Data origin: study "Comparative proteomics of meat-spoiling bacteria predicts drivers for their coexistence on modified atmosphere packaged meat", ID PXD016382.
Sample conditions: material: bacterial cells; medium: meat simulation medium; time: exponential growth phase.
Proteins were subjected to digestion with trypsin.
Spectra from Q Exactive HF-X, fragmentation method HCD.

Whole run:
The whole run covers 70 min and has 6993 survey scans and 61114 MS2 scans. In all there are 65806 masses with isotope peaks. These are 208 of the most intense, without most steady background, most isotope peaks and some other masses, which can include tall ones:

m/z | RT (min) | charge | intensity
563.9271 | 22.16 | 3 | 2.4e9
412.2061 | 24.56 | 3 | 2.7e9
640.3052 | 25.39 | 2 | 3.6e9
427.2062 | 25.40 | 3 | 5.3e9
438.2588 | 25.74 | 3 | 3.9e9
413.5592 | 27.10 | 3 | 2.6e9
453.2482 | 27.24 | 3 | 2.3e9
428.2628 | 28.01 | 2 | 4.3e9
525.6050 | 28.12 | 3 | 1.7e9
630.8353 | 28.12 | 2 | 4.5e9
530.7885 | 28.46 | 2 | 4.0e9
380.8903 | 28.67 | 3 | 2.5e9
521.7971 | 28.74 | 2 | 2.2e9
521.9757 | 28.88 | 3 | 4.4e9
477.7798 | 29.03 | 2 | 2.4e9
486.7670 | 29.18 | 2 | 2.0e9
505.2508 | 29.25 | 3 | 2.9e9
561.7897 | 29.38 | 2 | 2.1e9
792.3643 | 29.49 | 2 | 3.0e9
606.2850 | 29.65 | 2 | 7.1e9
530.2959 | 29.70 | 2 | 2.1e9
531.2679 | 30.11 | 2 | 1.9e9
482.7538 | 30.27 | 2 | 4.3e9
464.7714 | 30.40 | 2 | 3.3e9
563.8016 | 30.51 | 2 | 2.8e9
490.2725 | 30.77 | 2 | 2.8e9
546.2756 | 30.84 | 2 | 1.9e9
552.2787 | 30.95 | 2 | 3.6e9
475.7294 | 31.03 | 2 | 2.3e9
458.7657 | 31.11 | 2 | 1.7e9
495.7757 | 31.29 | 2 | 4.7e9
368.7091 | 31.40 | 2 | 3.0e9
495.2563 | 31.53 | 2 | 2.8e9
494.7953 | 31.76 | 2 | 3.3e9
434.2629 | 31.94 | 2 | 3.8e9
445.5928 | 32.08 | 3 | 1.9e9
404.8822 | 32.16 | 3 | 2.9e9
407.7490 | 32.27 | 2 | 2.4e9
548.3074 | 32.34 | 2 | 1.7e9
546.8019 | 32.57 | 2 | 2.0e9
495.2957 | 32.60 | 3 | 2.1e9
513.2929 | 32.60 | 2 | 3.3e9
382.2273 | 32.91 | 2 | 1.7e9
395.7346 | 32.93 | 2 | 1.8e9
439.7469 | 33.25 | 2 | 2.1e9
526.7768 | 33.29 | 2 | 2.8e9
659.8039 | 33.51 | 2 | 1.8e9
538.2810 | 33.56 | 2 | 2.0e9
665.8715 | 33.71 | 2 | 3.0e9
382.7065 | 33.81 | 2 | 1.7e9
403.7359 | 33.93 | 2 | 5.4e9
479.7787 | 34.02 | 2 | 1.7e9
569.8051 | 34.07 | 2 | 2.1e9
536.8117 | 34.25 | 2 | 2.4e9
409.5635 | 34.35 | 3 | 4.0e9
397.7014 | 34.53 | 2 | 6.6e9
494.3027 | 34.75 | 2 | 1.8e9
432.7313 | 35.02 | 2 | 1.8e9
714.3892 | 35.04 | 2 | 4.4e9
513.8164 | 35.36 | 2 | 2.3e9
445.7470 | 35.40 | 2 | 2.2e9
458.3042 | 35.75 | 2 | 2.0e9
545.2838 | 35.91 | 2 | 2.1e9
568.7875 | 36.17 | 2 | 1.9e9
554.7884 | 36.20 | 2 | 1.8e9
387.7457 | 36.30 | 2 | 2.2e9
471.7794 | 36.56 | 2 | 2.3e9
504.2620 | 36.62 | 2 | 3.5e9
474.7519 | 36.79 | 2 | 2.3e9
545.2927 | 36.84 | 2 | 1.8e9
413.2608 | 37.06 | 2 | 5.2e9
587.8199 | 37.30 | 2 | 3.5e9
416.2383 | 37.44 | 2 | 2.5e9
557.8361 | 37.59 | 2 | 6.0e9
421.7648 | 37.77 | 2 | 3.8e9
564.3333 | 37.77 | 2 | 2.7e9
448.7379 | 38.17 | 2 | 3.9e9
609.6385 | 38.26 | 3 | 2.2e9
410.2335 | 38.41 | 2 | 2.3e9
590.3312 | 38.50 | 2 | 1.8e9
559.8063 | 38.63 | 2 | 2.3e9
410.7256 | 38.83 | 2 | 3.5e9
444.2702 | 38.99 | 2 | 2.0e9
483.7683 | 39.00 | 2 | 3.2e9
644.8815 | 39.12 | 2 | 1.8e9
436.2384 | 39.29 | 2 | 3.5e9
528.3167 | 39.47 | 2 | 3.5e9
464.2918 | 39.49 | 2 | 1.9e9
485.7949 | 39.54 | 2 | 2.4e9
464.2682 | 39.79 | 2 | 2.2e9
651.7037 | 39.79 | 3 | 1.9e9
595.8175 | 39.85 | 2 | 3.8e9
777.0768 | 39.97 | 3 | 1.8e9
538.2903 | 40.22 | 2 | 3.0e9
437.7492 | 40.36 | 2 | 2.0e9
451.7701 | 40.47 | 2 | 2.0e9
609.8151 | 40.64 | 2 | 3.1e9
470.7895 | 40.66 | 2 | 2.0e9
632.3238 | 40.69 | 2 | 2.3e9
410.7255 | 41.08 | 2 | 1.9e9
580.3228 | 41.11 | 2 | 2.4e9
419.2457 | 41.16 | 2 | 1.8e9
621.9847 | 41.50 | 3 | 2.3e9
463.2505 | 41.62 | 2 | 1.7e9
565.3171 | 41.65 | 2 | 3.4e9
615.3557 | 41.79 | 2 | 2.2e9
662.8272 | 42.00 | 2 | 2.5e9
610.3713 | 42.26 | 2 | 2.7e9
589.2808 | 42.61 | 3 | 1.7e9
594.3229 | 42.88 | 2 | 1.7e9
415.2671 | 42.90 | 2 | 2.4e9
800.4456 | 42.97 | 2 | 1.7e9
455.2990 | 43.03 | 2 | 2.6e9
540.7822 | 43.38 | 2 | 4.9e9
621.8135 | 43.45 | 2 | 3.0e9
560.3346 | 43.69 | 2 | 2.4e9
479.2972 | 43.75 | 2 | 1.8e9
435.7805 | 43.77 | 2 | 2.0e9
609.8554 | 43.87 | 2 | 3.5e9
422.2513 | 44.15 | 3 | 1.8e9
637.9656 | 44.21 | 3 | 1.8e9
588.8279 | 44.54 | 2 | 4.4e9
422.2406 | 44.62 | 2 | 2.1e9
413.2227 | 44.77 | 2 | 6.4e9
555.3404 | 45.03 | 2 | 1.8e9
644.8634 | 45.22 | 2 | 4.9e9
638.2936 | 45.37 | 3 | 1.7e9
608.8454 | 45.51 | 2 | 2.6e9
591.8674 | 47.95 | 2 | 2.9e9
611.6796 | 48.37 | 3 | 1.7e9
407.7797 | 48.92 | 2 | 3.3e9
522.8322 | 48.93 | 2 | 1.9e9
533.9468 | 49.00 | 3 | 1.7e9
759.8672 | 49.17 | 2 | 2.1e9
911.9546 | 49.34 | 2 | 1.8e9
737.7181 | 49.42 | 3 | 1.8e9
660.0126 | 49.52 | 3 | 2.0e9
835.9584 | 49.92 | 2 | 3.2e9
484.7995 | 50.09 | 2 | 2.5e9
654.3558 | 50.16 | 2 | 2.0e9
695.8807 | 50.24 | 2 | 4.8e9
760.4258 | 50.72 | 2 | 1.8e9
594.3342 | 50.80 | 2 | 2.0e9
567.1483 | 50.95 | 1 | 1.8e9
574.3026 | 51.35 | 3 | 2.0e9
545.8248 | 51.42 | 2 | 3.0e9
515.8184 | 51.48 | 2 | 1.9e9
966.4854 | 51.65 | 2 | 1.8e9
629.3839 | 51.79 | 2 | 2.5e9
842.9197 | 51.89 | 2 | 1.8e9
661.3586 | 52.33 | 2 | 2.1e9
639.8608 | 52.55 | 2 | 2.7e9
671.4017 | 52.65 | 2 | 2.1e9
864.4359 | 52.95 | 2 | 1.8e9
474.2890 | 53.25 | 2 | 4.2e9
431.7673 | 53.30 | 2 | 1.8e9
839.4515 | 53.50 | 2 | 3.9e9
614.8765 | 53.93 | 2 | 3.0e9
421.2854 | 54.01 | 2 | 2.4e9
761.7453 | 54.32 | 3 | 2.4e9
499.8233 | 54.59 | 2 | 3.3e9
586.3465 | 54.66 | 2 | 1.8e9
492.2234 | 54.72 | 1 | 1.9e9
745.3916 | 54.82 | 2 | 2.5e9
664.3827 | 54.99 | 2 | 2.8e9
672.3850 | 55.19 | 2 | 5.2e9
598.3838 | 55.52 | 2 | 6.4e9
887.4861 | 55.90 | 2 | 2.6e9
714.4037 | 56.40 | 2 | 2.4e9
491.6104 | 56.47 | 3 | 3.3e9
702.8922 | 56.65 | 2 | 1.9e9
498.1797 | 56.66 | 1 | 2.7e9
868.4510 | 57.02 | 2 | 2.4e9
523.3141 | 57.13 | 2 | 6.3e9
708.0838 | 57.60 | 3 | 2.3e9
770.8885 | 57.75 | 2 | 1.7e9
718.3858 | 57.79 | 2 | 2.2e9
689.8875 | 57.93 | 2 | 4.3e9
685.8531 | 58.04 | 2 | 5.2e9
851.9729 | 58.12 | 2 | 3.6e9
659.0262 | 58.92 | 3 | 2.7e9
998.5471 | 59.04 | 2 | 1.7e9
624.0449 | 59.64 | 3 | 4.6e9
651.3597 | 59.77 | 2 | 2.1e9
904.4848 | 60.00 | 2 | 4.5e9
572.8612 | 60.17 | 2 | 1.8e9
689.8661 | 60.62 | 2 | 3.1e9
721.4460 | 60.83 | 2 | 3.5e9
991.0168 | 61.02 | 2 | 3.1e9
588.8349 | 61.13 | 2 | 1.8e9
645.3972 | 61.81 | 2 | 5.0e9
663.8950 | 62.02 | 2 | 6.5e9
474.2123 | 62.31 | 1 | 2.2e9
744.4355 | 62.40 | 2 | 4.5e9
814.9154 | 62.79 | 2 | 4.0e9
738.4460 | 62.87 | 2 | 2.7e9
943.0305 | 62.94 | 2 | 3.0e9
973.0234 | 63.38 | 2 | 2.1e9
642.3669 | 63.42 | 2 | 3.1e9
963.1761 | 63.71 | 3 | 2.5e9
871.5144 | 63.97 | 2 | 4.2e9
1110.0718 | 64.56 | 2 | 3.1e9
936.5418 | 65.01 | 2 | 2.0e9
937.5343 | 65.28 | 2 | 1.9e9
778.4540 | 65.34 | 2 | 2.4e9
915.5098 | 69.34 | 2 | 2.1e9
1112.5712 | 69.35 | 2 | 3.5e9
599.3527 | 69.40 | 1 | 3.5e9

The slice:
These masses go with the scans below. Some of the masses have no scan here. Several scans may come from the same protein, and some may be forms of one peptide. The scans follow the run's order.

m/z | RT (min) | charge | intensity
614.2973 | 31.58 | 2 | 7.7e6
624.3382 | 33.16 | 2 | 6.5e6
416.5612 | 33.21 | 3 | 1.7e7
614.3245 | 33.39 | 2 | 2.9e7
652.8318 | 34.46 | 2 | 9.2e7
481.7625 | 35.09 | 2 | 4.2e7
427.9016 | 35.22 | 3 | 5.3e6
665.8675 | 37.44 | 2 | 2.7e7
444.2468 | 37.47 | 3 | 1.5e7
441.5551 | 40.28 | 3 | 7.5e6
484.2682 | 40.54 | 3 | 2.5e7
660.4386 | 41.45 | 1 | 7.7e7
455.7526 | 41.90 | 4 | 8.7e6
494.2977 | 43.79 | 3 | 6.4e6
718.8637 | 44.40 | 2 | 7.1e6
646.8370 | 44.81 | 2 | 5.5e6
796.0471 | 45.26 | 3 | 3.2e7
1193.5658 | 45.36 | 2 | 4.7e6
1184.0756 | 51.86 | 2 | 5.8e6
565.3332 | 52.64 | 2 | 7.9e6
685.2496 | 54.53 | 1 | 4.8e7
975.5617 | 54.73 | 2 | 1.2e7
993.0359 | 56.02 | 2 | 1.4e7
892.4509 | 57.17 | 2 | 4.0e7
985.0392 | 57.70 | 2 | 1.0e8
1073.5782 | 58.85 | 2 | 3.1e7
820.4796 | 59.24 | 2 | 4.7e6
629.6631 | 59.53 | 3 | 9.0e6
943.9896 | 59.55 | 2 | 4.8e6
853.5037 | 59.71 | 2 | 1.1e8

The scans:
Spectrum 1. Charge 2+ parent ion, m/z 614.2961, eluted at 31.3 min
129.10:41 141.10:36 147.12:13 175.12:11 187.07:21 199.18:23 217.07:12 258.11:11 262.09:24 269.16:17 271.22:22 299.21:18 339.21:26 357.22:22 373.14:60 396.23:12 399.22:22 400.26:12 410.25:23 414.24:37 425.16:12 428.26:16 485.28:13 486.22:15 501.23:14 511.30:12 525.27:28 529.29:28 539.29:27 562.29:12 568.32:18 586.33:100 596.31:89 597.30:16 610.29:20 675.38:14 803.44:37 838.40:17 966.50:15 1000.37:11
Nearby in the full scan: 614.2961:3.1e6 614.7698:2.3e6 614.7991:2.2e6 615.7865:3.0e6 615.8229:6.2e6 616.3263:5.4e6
Annotated peaks: 147.12 is y1 +K | 562.29 is y6 | 675.38 is y7 +I | 803.44 is y9 +GA | 966.50 is y10 +Y | 262.09 is b2 +M(+15.99)N | 425.16 is b3 +Y | 129.10 is y1-H2O
Possible peptides:
- M(+15.99)NYGAIEAGGTK: 0.90

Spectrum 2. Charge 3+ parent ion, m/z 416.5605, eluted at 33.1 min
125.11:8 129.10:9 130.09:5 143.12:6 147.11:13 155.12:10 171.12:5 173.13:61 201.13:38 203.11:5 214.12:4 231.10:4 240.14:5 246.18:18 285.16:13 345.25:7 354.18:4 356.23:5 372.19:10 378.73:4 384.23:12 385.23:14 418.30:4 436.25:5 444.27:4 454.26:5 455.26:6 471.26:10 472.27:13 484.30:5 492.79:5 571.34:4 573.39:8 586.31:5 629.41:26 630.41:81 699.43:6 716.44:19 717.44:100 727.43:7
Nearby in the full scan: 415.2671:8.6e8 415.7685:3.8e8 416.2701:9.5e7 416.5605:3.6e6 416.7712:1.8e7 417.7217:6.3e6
Annotated peaks: 231.10 is b2 +TE | 203.11 is a2
Possible peptides:
- TEIETELKER: 0.60

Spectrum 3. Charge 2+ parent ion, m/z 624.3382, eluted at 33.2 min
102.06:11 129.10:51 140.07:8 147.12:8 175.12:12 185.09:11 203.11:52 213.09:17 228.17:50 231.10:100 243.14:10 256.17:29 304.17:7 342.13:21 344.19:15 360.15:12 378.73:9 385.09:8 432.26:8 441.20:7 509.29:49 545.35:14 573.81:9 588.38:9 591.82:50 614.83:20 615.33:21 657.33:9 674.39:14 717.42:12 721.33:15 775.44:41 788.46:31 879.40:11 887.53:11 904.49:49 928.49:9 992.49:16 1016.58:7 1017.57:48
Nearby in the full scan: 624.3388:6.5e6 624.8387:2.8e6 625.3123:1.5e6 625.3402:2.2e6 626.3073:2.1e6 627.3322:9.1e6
Annotated peaks: 175.12 is y1 +R | 304.17 is y2 +E | 432.26 is y3 +K | 545.35 is y4 +L | 674.39 is y5 +E | 775.44 is y6 +T | 904.49 is y7 +E | 1017.57 is y8 +I | 509.29 is y8^2 | 573.81 is y9^2 +E | 231.10 is b2 +TE | 344.19 is b3 +I | 213.09 is b2-H2O | 203.11 is a2 | 615.33 is parent-H2O^2 | 243.14 is int EI | 102.06 is imm(E)
Possible peptides:
- TEIETELKER: 0.99
Likely interfering peptide: ETEVAEALKEK (2+, m/z 623.84): 147.12 is y1 | 360.15 is b3 | 588.38 is y5 | 717.42 is y6 | 788.46 is y7 | 887.53 is y8 | 1016.58 is y9

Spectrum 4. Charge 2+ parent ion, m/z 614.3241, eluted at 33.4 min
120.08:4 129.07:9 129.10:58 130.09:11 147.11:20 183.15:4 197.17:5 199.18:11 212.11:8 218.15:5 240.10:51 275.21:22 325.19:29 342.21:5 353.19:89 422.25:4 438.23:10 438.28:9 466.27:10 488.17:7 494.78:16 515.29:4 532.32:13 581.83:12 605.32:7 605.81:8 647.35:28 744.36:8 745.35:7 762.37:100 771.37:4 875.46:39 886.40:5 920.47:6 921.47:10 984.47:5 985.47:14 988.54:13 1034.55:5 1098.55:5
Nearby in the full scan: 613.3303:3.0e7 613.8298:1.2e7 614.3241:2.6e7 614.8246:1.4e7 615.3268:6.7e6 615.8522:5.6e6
Annotated peaks: 147.11 is y1 +K | 275.21 is y2 +K | 532.32 is y4 +QE | 647.35 is y5 +D | 762.37 is y6 +D | 875.46 is y7 +I | 438.23 is y7^2 | 988.54 is y8 +L | 494.78 is y8^2 | 240.10 is b2 +(-17.03)-QQ | 353.19 is b3 +L | 466.27 is b4 +I | 129.10 is y1-H2O | 130.09 is y1-NH3 | 515.29 is y4-NH3 | 744.36 is y6-H2O | 745.35 is y6-NH3 | 212.11 is a2 | 325.19 is a3 | 438.28 is a4 | 605.32 is parent-H2O^2 | 605.81 is parent-NH3^2 | 342.21 is int LID | 488.17 is int DDQE
Possible peptides:
- (-17.03)-QQLIDDQEKK: 0.99

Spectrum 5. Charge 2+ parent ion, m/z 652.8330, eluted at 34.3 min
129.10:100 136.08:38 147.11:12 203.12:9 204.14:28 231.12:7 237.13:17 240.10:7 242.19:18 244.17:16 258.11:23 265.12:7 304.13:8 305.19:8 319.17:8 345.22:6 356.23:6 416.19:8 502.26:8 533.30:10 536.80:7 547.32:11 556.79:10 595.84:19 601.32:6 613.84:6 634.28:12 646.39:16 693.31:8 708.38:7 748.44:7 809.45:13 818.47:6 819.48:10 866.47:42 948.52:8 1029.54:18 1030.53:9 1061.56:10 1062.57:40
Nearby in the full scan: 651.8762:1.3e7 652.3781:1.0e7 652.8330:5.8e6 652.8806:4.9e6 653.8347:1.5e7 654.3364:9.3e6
Annotated peaks: 147.11 is y1 +K | 244.17 is y2 +P | 345.22 is y3 +T | 547.32 is y5 +TT | 646.39 is y6 +V | 809.45 is y7 +Y | 866.47 is y8 +G | 1029.54 is y9 +Y | 129.10 is y1-H2O | 556.79 is y10-H2O^2 | 258.11 is b3-H2O | 136.08 is imm(Y)
Possible peptides:
- SSTYGYVTTTPK: 0.99
Likely interfering peptide: LKNEATITLDGK (2+, m/z 651.88): 204.14 is y2 | 242.19 is b2 | 319.17 is y3 | 356.23 is b3 | 533.30 is y5 | 818.47 is y8 | 1061.56 is y10

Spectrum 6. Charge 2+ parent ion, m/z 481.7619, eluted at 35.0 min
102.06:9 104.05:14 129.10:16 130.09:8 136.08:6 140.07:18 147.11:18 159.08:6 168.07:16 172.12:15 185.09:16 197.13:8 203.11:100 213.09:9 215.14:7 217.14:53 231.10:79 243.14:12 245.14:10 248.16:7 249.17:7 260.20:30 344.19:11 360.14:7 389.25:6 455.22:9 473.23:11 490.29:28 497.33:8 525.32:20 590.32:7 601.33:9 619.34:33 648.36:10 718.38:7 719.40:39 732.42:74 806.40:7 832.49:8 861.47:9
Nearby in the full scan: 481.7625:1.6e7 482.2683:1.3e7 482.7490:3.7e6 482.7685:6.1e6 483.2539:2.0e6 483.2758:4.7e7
Against scan 3, this peptide measures about 285.15 Da lighter. Recurring here: that scan's b2 and b3. Moved by the same mass: scan 3's y3 to 147.11 (y1 here), y4 to 260.20 (y2 here), y5 to 389.25 (y3 here), y6 to 490.29 (y4 here), y7 to 619.34 (y5 here).
Annotated peaks: 147.11 is y1 +K | 260.20 is y2 +L | 389.25 is y3 +E | 490.29 is y4 +T | 619.34 is y5 +E | 732.42 is y6 +I | 861.47 is y7 +E | 231.10 is b2 +TE | 344.19 is b3 +I | 473.23 is b4 +E | 129.10 is y1-H2O | 130.09 is y1-NH3 | 601.33 is y5-H2O | 213.09 is b2-H2O | 455.22 is b4-H2O | 203.11 is a2 | 215.14 is int EI-CO | 243.14 is int EI | 360.14 is int ETE | 102.06 is imm(E)
Possible peptides:
- TEIETELK: 0.99

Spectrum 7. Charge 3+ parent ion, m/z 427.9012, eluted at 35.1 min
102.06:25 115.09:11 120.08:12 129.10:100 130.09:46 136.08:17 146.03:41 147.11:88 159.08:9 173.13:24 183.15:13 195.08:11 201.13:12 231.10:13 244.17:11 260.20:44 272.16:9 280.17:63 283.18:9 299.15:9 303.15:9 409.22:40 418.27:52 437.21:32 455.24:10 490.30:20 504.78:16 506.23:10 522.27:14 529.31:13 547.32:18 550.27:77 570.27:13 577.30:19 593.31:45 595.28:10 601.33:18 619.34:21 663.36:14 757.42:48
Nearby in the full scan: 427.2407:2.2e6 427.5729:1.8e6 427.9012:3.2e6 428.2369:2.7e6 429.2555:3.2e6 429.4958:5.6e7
Compared with scan 6, the neutral mass is about 319.17 Da heavier. Recurring here: scan 6's y1, y2, y4 and y5. Moved by the same mass: scan 6's b2 to 550.27 (b4 here), b3 to 663.36 (b5 here).
Annotated peaks: 147.11 is y1 +K | 260.20 is y2 +L | 490.30 is y4 +TE | 619.34 is y5 +E | 550.27 is b4 | 663.36 is b5 +I | 129.10 is y1-H2O | 130.09 is y1-NH3 | 601.33 is y5-H2O | 303.15 is b2-NH3 | 522.27 is a4 | 102.06 is imm(E) | 136.08 is imm(Y)
Possible peptides:
- YRTEIETELK: 0.99

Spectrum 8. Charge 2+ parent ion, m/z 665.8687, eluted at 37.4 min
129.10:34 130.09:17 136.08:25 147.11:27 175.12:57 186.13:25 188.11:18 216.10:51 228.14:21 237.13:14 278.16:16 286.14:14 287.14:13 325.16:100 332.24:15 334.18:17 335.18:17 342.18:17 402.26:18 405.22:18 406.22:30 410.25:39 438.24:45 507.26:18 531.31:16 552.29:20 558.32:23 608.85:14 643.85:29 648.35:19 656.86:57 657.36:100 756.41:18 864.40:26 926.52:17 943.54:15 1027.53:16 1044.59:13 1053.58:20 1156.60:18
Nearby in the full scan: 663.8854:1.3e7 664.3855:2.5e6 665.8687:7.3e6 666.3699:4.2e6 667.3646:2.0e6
Annotated peaks: 175.12 is y1 +R | 402.26 is y3 +AR | 531.31 is y4 +E | 943.54 is y8 | 1044.59 is y9 +T | 558.32 is y10^2 +A | 608.85 is y11^2 +T | 216.10 is b2 +NT | 287.14 is b3 +A | 1156.60 is b11 | 756.41 is y6-NH3 | 926.52 is y8-NH3 | 188.11 is a2 | 656.86 is parent-H2O^2 | 657.36 is parent-NH3^2
Possible peptides:
- NTATGILEEARR: 0.99

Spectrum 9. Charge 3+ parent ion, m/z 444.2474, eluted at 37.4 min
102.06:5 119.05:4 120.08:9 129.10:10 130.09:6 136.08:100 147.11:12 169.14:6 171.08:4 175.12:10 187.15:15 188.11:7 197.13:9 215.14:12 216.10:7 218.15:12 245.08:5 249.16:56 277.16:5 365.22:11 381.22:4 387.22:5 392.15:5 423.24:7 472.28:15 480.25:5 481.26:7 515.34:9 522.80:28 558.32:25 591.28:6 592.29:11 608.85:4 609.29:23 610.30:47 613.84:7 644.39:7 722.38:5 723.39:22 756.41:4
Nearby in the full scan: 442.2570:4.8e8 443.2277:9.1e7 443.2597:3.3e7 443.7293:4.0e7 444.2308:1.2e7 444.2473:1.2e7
Same neutral mass as scan 8, at another charge and at about the same time. Recurring here: scan 8's b2, y1, y10^2 and y11^2.
Annotated peaks: 175.12 is y1 +R | 387.22 is y6^2 | 472.28 is y8^2 +GI | 522.80 is y9^2 +T | 558.32 is y10^2 +A | 608.85 is y11^2 +T | 216.10 is b2 +NT | 756.41 is y6-NH3 | 188.11 is a2 | 102.06 is imm(E)
Possible peptides:
- NTATGILEEARR: 0.90

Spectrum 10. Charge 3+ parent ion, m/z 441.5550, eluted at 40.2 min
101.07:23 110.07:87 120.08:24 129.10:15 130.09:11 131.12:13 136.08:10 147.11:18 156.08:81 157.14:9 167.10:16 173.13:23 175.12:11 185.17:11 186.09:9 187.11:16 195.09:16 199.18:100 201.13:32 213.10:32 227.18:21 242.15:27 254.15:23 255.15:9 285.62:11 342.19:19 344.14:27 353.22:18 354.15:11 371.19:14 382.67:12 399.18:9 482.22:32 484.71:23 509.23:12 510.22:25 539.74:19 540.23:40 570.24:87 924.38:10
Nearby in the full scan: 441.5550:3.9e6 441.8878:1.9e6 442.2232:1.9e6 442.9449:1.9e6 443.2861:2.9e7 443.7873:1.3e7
Annotated peaks: 156.08 is y1 +H | 213.10 is y2 +G | 344.14 is y3 +M | 570.24 is y5 +PE | 285.62 is y5^2 | 354.15 is y6^2 +H | 382.67 is y7^2 +G | 484.71 is y9^2 +GF | 227.18 is b2 +LL | 195.09 is y2-H2O | 539.74 is y10-H2O^2 | 540.23 is y10-NH3^2 | 199.18 is a2 | 186.09 is int QG | 242.15 is int LQ | 399.18 is int GFGH | 101.07 is imm(Q) | 110.07 is imm(H) | 120.08 is imm(F)
Possible peptides:
- LLQGFGHPEMGH: 0.99

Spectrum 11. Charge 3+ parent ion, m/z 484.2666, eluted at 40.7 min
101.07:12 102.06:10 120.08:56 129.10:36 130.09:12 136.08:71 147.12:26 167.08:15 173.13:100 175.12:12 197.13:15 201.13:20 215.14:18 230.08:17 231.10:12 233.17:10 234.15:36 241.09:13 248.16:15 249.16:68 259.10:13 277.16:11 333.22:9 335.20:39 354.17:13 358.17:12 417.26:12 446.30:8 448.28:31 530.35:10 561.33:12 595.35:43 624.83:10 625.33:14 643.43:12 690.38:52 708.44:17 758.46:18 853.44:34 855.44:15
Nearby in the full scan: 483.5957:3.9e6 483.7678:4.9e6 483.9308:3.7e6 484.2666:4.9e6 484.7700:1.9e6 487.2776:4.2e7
Annotated peaks: 175.12 is y1 +R | 417.26 is y3 +NK | 530.35 is y4 +I | 643.43 is y5 +L | 758.46 is y6 +D | 624.83 is y10^2 | 201.13 is b2 +TV | 173.13 is a2 | 120.08 is imm(F) | 625.33 is y10^2 13C
Possible peptides:
- TVNDNFDLINKR with an M+2 precursor: 0.90

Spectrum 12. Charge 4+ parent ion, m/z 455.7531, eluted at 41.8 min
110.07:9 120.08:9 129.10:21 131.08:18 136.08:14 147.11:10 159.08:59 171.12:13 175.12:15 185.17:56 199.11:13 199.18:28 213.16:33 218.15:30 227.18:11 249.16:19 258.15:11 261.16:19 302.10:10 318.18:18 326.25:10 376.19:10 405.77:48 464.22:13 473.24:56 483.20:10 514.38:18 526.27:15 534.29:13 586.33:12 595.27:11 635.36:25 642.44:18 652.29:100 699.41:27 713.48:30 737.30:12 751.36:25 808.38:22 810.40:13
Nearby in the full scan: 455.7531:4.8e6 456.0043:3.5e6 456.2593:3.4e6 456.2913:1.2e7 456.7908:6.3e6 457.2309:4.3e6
Annotated peaks: 175.12 is y1 +R | 534.29 is y9^2 | 227.18 is b2 +LL | 652.29 is b12-NH3^2 | 199.18 is a2 | 110.07 is imm(H) | 120.08 is imm(F)
Possible peptides:
- LLQGFGHPEM(+15.99)GHILVR: 0.60

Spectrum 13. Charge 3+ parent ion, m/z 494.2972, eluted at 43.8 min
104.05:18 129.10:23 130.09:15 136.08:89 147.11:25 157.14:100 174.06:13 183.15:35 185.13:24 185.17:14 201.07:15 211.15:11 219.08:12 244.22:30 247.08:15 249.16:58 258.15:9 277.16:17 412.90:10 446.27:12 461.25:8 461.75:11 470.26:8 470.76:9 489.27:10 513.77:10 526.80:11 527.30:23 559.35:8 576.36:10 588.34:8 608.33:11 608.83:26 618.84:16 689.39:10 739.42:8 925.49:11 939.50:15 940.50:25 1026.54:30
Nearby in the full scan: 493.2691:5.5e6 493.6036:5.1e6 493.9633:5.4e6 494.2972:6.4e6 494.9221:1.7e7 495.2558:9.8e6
Annotated peaks: 147.11 is y1 +K | 489.27 is y4 +DQV | 588.34 is y5 +V | 689.39 is y6 +T | 130.09 is y1-NH3 | 608.83 is b11-H2O^2 | 185.17 is a2
Possible peptides:
- VLNHLTLTVDQVK with an M+1 precursor: 0.80

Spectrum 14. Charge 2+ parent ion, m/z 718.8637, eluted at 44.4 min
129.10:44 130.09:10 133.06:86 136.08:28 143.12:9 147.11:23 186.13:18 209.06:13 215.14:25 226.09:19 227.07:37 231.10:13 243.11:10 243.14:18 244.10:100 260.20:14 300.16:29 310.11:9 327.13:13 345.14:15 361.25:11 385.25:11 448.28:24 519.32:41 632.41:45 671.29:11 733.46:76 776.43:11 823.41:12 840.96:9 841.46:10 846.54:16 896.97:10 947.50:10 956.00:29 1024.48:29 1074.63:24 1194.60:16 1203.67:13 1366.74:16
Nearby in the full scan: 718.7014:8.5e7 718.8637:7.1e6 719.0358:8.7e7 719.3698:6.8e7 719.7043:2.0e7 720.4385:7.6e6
Annotated peaks: 823.41 is y7 | 1024.48 is y9 +SN | 1194.60 is y11 +GI | 243.14 is b2 +LE | 300.16 is b3 +G | 215.14 is a2
Possible peptides:
- LEGISNSFEGVER: 0.90

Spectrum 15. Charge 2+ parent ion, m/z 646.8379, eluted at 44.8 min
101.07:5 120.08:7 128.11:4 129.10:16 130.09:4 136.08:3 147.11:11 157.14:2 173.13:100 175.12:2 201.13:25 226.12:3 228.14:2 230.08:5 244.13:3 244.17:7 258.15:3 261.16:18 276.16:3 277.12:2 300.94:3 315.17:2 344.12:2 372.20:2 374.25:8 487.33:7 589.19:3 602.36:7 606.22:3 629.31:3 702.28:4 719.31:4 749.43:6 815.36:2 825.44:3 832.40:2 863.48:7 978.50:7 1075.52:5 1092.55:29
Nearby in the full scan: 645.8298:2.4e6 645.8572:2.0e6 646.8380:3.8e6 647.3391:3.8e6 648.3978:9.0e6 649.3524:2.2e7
Annotated peaks: 147.11 is y1 +K | 261.16 is y2 +N | 374.25 is y3 +I | 487.33 is y4 +L | 602.36 is y5 +D | 749.43 is y6 +F | 863.48 is y7 +N | 978.50 is y8 +D | 1092.55 is y9 +N | 201.13 is b2 +TV | 315.17 is b3 +N | 129.10 is y1-H2O | 130.09 is y1-NH3 | 244.13 is y2-NH3 | 1075.52 is y9-NH3 | 173.13 is a2 | 228.14 is int IN | 230.08 is int ND | 344.12 is int NDN | 120.08 is imm(F)
Possible peptides:
- TVNDNFDLINK: 0.99

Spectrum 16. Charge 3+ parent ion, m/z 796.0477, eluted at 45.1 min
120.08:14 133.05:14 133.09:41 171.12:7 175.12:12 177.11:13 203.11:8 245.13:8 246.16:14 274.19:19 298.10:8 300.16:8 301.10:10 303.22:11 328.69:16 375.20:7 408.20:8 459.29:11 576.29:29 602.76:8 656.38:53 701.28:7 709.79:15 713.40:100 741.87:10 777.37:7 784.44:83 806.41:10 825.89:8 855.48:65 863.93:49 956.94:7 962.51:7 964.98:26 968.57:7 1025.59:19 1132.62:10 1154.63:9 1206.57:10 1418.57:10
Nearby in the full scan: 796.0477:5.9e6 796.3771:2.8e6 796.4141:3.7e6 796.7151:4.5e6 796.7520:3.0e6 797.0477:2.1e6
Annotated peaks: 175.12 is y1 +R | 246.16 is y2 +A | 375.20 is y3 +E | 656.38 is y6 +PAI | 328.69 is y6^2 | 713.40 is y7 +G | 784.44 is y8 +A | 855.48 is y9 +A | 968.57 is y10 +L | 1025.59 is y11 +G | 1154.63 is y12 +E | 1418.57 is b12 | 709.79 is b12^2 | 301.10 is b3-H2O | 701.28 is b12-NH3^2 | 171.12 is int GL | 300.16 is int LEG | 133.05 is imm(C(cam))
Possible peptides:
- GTC(+57.02)PYHENC(+57.02)LEGLAAGPAIEAR: 0.90

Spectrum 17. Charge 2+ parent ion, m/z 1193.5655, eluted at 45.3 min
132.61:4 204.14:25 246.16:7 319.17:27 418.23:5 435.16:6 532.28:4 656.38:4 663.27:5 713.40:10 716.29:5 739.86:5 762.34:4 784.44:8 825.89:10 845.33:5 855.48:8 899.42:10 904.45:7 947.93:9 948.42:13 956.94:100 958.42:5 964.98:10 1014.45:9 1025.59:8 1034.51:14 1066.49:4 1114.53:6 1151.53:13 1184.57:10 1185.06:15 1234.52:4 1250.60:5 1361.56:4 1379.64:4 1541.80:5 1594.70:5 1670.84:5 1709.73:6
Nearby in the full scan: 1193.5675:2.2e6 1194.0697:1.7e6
The same neutral mass as scan 16, at another charge and at about the same time. Shared peaks include that scan's y2, y6, y7, y8, y9 and y11.
Annotated peaks: 246.16 is y2 +AR | 656.38 is y6 | 713.40 is y7 +G | 784.44 is y8 +A | 855.48 is y9 +A | 1025.59 is y11 +GL | 1541.80 is y15 | 1670.84 is y16 +E | 904.45 is y17^2 +H | 1034.51 is y19^2 +PY | 1114.53 is y20^2 +C(+57.02) | 716.29 is b6 | 845.33 is b7 +E | 1184.57 is parent-H2O^2 | 1185.06 is parent-NH3^2
Possible peptides:
- GTC(+57.02)PYHENC(+57.02)LEGLAAGPAIEAR: 0.99

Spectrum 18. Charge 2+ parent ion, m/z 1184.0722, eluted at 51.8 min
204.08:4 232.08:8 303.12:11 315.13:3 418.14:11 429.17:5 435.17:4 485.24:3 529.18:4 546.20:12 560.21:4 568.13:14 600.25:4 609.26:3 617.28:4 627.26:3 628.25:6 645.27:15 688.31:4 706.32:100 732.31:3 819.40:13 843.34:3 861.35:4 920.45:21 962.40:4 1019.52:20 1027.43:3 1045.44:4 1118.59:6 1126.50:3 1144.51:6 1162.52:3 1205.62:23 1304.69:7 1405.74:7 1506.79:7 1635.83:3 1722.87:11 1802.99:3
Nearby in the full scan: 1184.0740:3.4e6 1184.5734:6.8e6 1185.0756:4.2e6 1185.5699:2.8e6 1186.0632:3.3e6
Annotated peaks: 609.26 is y5 | 706.32 is y6 +P | 819.40 is y7 +L | 920.45 is y8 +T | 1019.52 is y9 +V | 1118.59 is y10 +V | 1205.62 is y11 +S | 1304.69 is y12 +V | 1405.74 is y13 +T | 1506.79 is y14 +T | 1635.83 is y15 +E | 1722.87 is y16 +S | 232.08 is b2 +C(+57.02)A | 303.12 is b3 +A | 418.14 is b4 +D | 546.20 is b5 +Q | 645.27 is b6 +V | 732.31 is b7 +S | 861.35 is b8 +E | 962.40 is b9 +T | 1162.52 is b11 +TV | 688.31 is y6-H2O | 529.18 is b5-NH3 | 627.26 is b6-H2O | 628.25 is b6-NH3 | 843.34 is b8-H2O | 1045.44 is b10-H2O | 1144.51 is b11-H2O | 204.08 is a2 | 617.28 is a6 | 315.13 is int ADQ | 429.17 is int PSDE | 560.21 is int PSDEM
Possible peptides:
- C(+57.02)AADQVSETTVSVVTLPSDEMK: 0.99

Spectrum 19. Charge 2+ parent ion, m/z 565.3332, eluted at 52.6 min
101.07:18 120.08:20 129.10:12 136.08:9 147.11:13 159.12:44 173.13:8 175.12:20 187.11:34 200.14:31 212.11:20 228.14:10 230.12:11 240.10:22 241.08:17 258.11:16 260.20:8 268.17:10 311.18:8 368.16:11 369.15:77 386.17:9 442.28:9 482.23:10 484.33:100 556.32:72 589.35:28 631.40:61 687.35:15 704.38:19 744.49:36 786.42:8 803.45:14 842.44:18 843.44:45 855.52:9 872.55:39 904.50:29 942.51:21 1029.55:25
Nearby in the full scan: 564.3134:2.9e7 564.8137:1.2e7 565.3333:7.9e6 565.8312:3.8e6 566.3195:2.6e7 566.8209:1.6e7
Annotated peaks: 175.12 is y1 +R | 484.33 is y4 +PLV | 631.40 is y5 +F | 744.49 is y6 +L | 872.55 is y7 +Q | 258.11 is b2 +QE | 386.17 is b3 +Q | 855.52 is y7-NH3 | 240.10 is b2-H2O | 241.08 is b2-NH3 | 368.16 is b3-H2O | 369.15 is b3-NH3 | 482.23 is b4-NH3 | 101.07 is a1 | 230.12 is a2 | 556.32 is parent-H2O^2 | 120.08 is imm(F)
Possible peptides:
- QEQLFPLVR: 0.90
Likely interfering peptide: NLTVDFPIGR (2+, m/z 566.32): 228.14 is b2 | 442.28 is y4 | 589.35 is y5 | 704.38 is y6 | 803.45 is y7 | 904.50 is y8

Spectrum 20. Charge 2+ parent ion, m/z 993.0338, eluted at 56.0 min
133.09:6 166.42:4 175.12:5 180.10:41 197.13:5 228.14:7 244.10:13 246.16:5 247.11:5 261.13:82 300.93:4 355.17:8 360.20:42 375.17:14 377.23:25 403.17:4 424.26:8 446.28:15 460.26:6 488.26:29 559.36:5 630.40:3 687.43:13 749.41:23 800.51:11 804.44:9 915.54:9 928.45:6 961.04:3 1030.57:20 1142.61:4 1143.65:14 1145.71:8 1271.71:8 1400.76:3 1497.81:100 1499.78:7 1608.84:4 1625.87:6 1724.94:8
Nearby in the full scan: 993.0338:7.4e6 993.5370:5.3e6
Annotated peaks: 175.12 is y1 +R | 246.16 is y2 +A | 446.28 is y4 +SL | 559.36 is y5 +I | 630.40 is y6 +A | 687.43 is y7 +G | 800.51 is y8 +L | 915.54 is y9 +D | 1030.57 is y10 +D | 1143.65 is y11 +I | 1271.71 is y12 +Q | 1400.76 is y13 +E | 1497.81 is y14 +P | 749.41 is y14^2 | 1625.87 is y15 +Q | 1724.94 is y16 +V | 261.13 is b2 +IM(+15.99) | 360.20 is b3 +V | 488.26 is b4 +Q | 1608.84 is y15-NH3 | 804.44 is y15-H2O^2 | 197.13 is b2-CH4SO | 424.26 is b4-CH4SO | 460.26 is a4 | 961.04 is parent-CH4SO^2 | 228.14 is int VQ | 247.11 is int M(+15.99)V | 355.17 is int QPE | 375.17 is int M(+15.99)VQ
Possible peptides:
- IM(+15.99)VQPEQIDDLGAISLAR: 0.99

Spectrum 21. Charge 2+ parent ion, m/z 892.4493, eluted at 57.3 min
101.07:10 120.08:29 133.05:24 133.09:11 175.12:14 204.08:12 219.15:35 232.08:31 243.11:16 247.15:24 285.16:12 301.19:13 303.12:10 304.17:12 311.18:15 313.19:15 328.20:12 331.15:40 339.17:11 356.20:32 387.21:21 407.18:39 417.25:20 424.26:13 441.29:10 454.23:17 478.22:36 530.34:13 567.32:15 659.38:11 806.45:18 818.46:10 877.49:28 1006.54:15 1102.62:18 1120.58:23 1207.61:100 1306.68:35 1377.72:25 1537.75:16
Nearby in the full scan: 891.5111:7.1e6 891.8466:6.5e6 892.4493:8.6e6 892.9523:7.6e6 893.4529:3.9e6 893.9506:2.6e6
Annotated peaks: 175.12 is y1 +R | 304.17 is y2 +E | 417.25 is y3 +I | 530.34 is y4 +I | 659.38 is y5 +E | 806.45 is y6 +F | 877.49 is y7 +A | 1006.54 is y8 +E | 1120.58 is y9 +N | 1207.61 is y10 +S | 1306.68 is y11 +V | 1377.72 is y12 +A | 1537.75 is y13 +C(+57.02) | 247.15 is b2 +FV | 407.18 is b3 +C(+57.02) | 478.22 is b4 +A | 219.15 is a2 | 204.08 is int C(+57.02)A-CO | 232.08 is int C(+57.02)A | 331.15 is int VC(+57.02)A | 120.08 is imm(F) | 133.05 is imm(C(cam))
Possible peptides:
- FVC(+57.02)AVSNEAFEIIER: 0.99

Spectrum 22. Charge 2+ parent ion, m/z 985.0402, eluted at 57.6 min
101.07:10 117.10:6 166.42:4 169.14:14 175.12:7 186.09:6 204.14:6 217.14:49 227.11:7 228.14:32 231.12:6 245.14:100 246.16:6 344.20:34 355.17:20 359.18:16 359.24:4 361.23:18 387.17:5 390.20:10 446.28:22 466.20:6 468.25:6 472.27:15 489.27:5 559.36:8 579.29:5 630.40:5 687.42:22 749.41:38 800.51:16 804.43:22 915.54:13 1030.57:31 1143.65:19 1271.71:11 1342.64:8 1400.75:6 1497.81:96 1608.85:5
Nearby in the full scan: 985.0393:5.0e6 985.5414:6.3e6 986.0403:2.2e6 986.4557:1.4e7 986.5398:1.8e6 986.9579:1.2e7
Compared with scan 20, this peptide measures about 15.99 Da lighter. Recurring here: that scan's y8, y9, y10, y11, y12, y13, y14 and y14^2. Shifted by that mass: that scan's b3 to 344.20, b4 to 472.27.
Annotated peaks: 175.12 is y1 +R | 246.16 is y2 +A | 359.24 is y3 +L | 446.28 is y4 +S | 559.36 is y5 +I | 630.40 is y6 +A | 687.42 is y7 +G | 800.51 is y8 +L | 915.54 is y9 +D | 1030.57 is y10 +D | 1143.65 is y11 +I | 1271.71 is y12 +Q | 1400.75 is y13 +E | 1497.81 is y14 +P | 749.41 is y14^2 | 245.14 is b2 +IM | 344.20 is b3 +V | 472.27 is b4 +Q | 1608.85 is y15-NH3 | 804.43 is y15-H2O^2 | 217.14 is a2 | 227.11 is int PE | 228.14 is int VQ | 231.12 is int MV | 355.17 is int QPE | 359.18 is int MVQ | 468.25 is int PEQI | 101.07 is imm(Q)
Possible peptides:
- IMVQPEQIDDLGAISLAR: 0.99

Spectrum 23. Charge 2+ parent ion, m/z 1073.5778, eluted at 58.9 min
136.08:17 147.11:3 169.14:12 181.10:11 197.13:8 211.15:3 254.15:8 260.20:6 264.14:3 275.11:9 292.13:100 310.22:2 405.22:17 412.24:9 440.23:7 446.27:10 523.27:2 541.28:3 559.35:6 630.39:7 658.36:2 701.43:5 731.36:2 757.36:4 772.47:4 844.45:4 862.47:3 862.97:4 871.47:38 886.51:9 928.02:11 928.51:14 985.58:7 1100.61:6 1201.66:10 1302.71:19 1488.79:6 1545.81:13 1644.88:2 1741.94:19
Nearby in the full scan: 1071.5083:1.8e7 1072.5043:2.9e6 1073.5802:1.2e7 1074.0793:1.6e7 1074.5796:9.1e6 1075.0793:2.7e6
Annotated peaks: 147.11 is y1 +K | 260.20 is y2 +I | 446.27 is y4 +GE | 559.35 is y5 +L | 630.39 is y6 +A | 701.43 is y7 +A | 772.47 is y8 +A | 886.51 is y9 +N | 985.58 is y10 +V | 1100.61 is y11 +D | 1201.66 is y12 +T | 1302.71 is y13 +T | 1488.79 is y14 +W | 1545.81 is y15 +G | 1644.88 is y16 +V | 1741.94 is y17 +P | 871.47 is y17^2 | 928.02 is y18^2 +I | 292.13 is b2 +YQ | 405.22 is b3 +I | 658.36 is b6 +PVG | 844.45 is b7 +W | 862.47 is y17-H2O^2 | 862.97 is y17-NH3^2 | 275.11 is b2-NH3 | 264.14 is a2 | 169.14 is int PV-CO | 197.13 is int PV | 211.15 is int IP | 254.15 is int PVG | 310.22 is int IPV | 440.23 is int PVGW | 541.28 is int PVGWT | 136.08 is imm(Y) | 928.51 is y18^2 13C
Possible peptides:
- YQIPVGWTTDVNAAALGEIK: 0.99

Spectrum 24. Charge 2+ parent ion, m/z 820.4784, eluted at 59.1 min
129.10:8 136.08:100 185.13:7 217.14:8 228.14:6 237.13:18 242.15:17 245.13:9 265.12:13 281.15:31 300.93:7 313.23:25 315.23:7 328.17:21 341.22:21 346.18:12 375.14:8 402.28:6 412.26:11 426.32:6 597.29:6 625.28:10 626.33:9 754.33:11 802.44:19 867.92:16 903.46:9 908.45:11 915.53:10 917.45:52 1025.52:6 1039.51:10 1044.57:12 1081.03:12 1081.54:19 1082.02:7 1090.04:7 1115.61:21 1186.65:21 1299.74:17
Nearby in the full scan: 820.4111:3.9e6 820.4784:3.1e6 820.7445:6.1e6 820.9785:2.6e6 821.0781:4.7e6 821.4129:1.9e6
Annotated peaks: 402.28 is y4 | 802.44 is y8 | 915.53 is y9 +L | 1044.57 is y10 +E | 1115.61 is y11 +A | 1186.65 is y12 +A | 1299.74 is y13 +L | 185.13 is b2 +LA | 242.15 is b3 +G | 341.22 is b4 +V | 129.10 is y1-H2O | 313.23 is y3-H2O | 228.14 is int AGV
Possible peptides:
- LAGVLAAELGEDVALAK: 0.99

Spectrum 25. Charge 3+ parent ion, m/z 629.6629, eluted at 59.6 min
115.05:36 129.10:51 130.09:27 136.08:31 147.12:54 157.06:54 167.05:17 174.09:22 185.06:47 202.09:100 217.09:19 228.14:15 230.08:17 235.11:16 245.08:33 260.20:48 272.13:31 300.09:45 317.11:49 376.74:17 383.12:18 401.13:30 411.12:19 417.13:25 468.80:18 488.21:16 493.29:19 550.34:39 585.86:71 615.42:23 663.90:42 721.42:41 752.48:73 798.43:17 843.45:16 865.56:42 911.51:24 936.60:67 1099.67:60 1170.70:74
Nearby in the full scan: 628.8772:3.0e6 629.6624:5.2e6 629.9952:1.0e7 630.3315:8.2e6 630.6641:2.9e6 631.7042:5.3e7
Annotated peaks: 147.12 is y1 +K | 260.20 is y2 +L | 615.42 is y5 +ELI | 752.48 is y6 +H | 376.74 is y6^2 | 865.56 is y7 +I | 936.60 is y8 +A | 468.80 is y8^2 | 1099.67 is y9 +Y | 550.34 is y9^2 | 1170.70 is y10 +A | 585.86 is y10^2 | 663.90 is y12^2 +GV | 721.42 is y13^2 +D | 843.45 is y15^2 +DE | 202.09 is b2 +SN | 317.11 is b3 +D | 129.10 is y1-H2O | 130.09 is y1-NH3 | 185.06 is b2-NH3 | 300.09 is b3-NH3 | 174.09 is a2 | 217.09 is int DE-CO | 228.14 is int GVA | 230.08 is int ND | 235.11 is int AY | 245.08 is int DE | 272.13 is int DGV | 417.13 is int DEDG | 493.29 is int IHEL | 136.08 is imm(Y)
Possible peptides:
- SNDEDGVAYAIHELILK: 0.99

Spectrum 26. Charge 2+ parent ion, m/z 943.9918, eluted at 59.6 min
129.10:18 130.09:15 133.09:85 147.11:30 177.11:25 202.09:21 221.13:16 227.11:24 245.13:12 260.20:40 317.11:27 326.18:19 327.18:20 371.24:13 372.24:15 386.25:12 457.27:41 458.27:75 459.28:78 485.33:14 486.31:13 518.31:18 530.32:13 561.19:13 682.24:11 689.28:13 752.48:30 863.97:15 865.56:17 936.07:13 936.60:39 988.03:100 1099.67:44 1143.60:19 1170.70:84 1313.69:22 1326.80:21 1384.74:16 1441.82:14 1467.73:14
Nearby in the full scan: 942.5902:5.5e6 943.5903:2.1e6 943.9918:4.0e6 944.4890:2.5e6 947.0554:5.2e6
The same neutral mass as scan 25, in a different charge state and at about the same time. Recurring here: that scan's b3, y1, y2, y6, y7, y8, y9 and y10.
Annotated peaks: 147.11 is y1 +K | 260.20 is y2 +L | 752.48 is y6 | 865.56 is y7 +I | 936.60 is y8 +A | 1099.67 is y9 +Y | 1170.70 is y10 +A | 1326.80 is y12 +GV | 1441.82 is y13 +D | 202.09 is b2 +SN | 317.11 is b3 +D | 561.19 is b5 +ED | 129.10 is y1-H2O | 130.09 is y1-NH3
Possible peptides:
- SNDEDGVAYAIHELILK: 0.99

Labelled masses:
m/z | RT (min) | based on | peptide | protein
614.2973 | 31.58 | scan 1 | M(+15.99)NYGAIEAGGTK | Fructokinase (A0A2R8A2U8)
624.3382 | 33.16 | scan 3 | TEIETELKER | rny
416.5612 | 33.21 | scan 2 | TEIETELKER (uncertain) | rny, if the peptide is right
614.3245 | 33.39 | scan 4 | (-17.03)-QQLIDDQEKK | rny
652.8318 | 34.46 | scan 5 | SSTYGYVTTTPK | Fructokinase (A0A2R8A2U8)
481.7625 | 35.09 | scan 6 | TEIETELK | rny
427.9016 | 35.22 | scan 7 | YRTEIETELK | rny
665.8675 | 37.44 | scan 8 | NTATGILEEARR | rny
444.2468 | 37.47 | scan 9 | NTATGILEEARR | rny
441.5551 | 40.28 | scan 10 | LLQGFGHPEMGH | Fructokinase (A0A2R8A2U8)
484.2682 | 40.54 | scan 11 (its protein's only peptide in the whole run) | TVNDNFDLINKR with an M+2 precursor | Uncharacterized protein (A0A7Z8G325) (rests on one peptide)
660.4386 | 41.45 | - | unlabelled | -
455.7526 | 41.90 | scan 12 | LLQGFGHPEM(+15.99)GHILVR (uncertain) | Fructokinase (A0A2R8A2U8), if the peptide is right
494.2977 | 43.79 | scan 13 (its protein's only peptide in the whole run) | VLNHLTLTVDQVK with an M+1 precursor (uncertain) | Sugar-phosphatase (A0A7Z8CYH3), if the peptide is right (rests on one peptide)
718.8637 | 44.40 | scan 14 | LEGISNSFEGVER | rny
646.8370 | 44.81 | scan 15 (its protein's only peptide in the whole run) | TVNDNFDLINK | Uncharacterized protein (A0A7Z8G325) (rests on one peptide)
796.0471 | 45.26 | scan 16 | GTC(+57.02)PYHENC(+57.02)LEGLAAGPAIEAR | Fructokinase (A0A2R8A2U8)
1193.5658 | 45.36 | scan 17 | GTC(+57.02)PYHENC(+57.02)LEGLAAGPAIEAR | Fructokinase (A0A2R8A2U8)
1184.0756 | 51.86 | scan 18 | C(+57.02)AADQVSETTVSVVTLPSDEMK | rny
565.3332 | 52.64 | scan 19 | QEQLFPLVR | Fructokinase (A0A2R8A2U8)
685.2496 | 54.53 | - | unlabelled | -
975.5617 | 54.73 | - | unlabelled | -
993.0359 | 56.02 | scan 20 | IM(+15.99)VQPEQIDDLGAISLAR | rny
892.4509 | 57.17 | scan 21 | FVC(+57.02)AVSNEAFEIIER | Fructokinase (A0A2R8A2U8)
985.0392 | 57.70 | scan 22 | IMVQPEQIDDLGAISLAR | rny
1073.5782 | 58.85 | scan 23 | YQIPVGWTTDVNAAALGEIK | Fructokinase (A0A2R8A2U8)
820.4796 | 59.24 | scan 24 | LAGVLAAELGEDVALAK | rny
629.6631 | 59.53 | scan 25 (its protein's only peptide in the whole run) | SNDEDGVAYAIHELILK | Sugar-phosphatase (A0A7Z8CYH3) (rests on one peptide)
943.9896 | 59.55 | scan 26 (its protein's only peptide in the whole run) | SNDEDGVAYAIHELILK | Sugar-phosphatase (A0A7Z8CYH3) (rests on one peptide)
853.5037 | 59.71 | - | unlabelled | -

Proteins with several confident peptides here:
- Scans 1, 5, 10, 16, 17, 19, 21 and 23: 7 peptides of Fructokinase (CKN69_05285, A0A2R8A2U8). These scans cover residues 1-27, 68-79, 95-114, 143-154, 167-188 and 235-243 of its 285 residues. Scan 12 may belong here too.
- Scans 3, 4, 6, 7, 8, 9, 14, 18, 20, 22 and 24: 9 peptides of Ribonuclease Y (rny, A0AAW8RCZ2). These scans cover residues 37-48, 68-79, 122-131, 200-221, 345-361, 447-459 and 471-488 of its 519 residues. Scan 2 may belong here too.
- Scans 11 and 15: 2 peptides of Uncharacterized protein (CKN69_13280, A0A7Z8G325). These scans cover residues 16-27 of its 133 residues.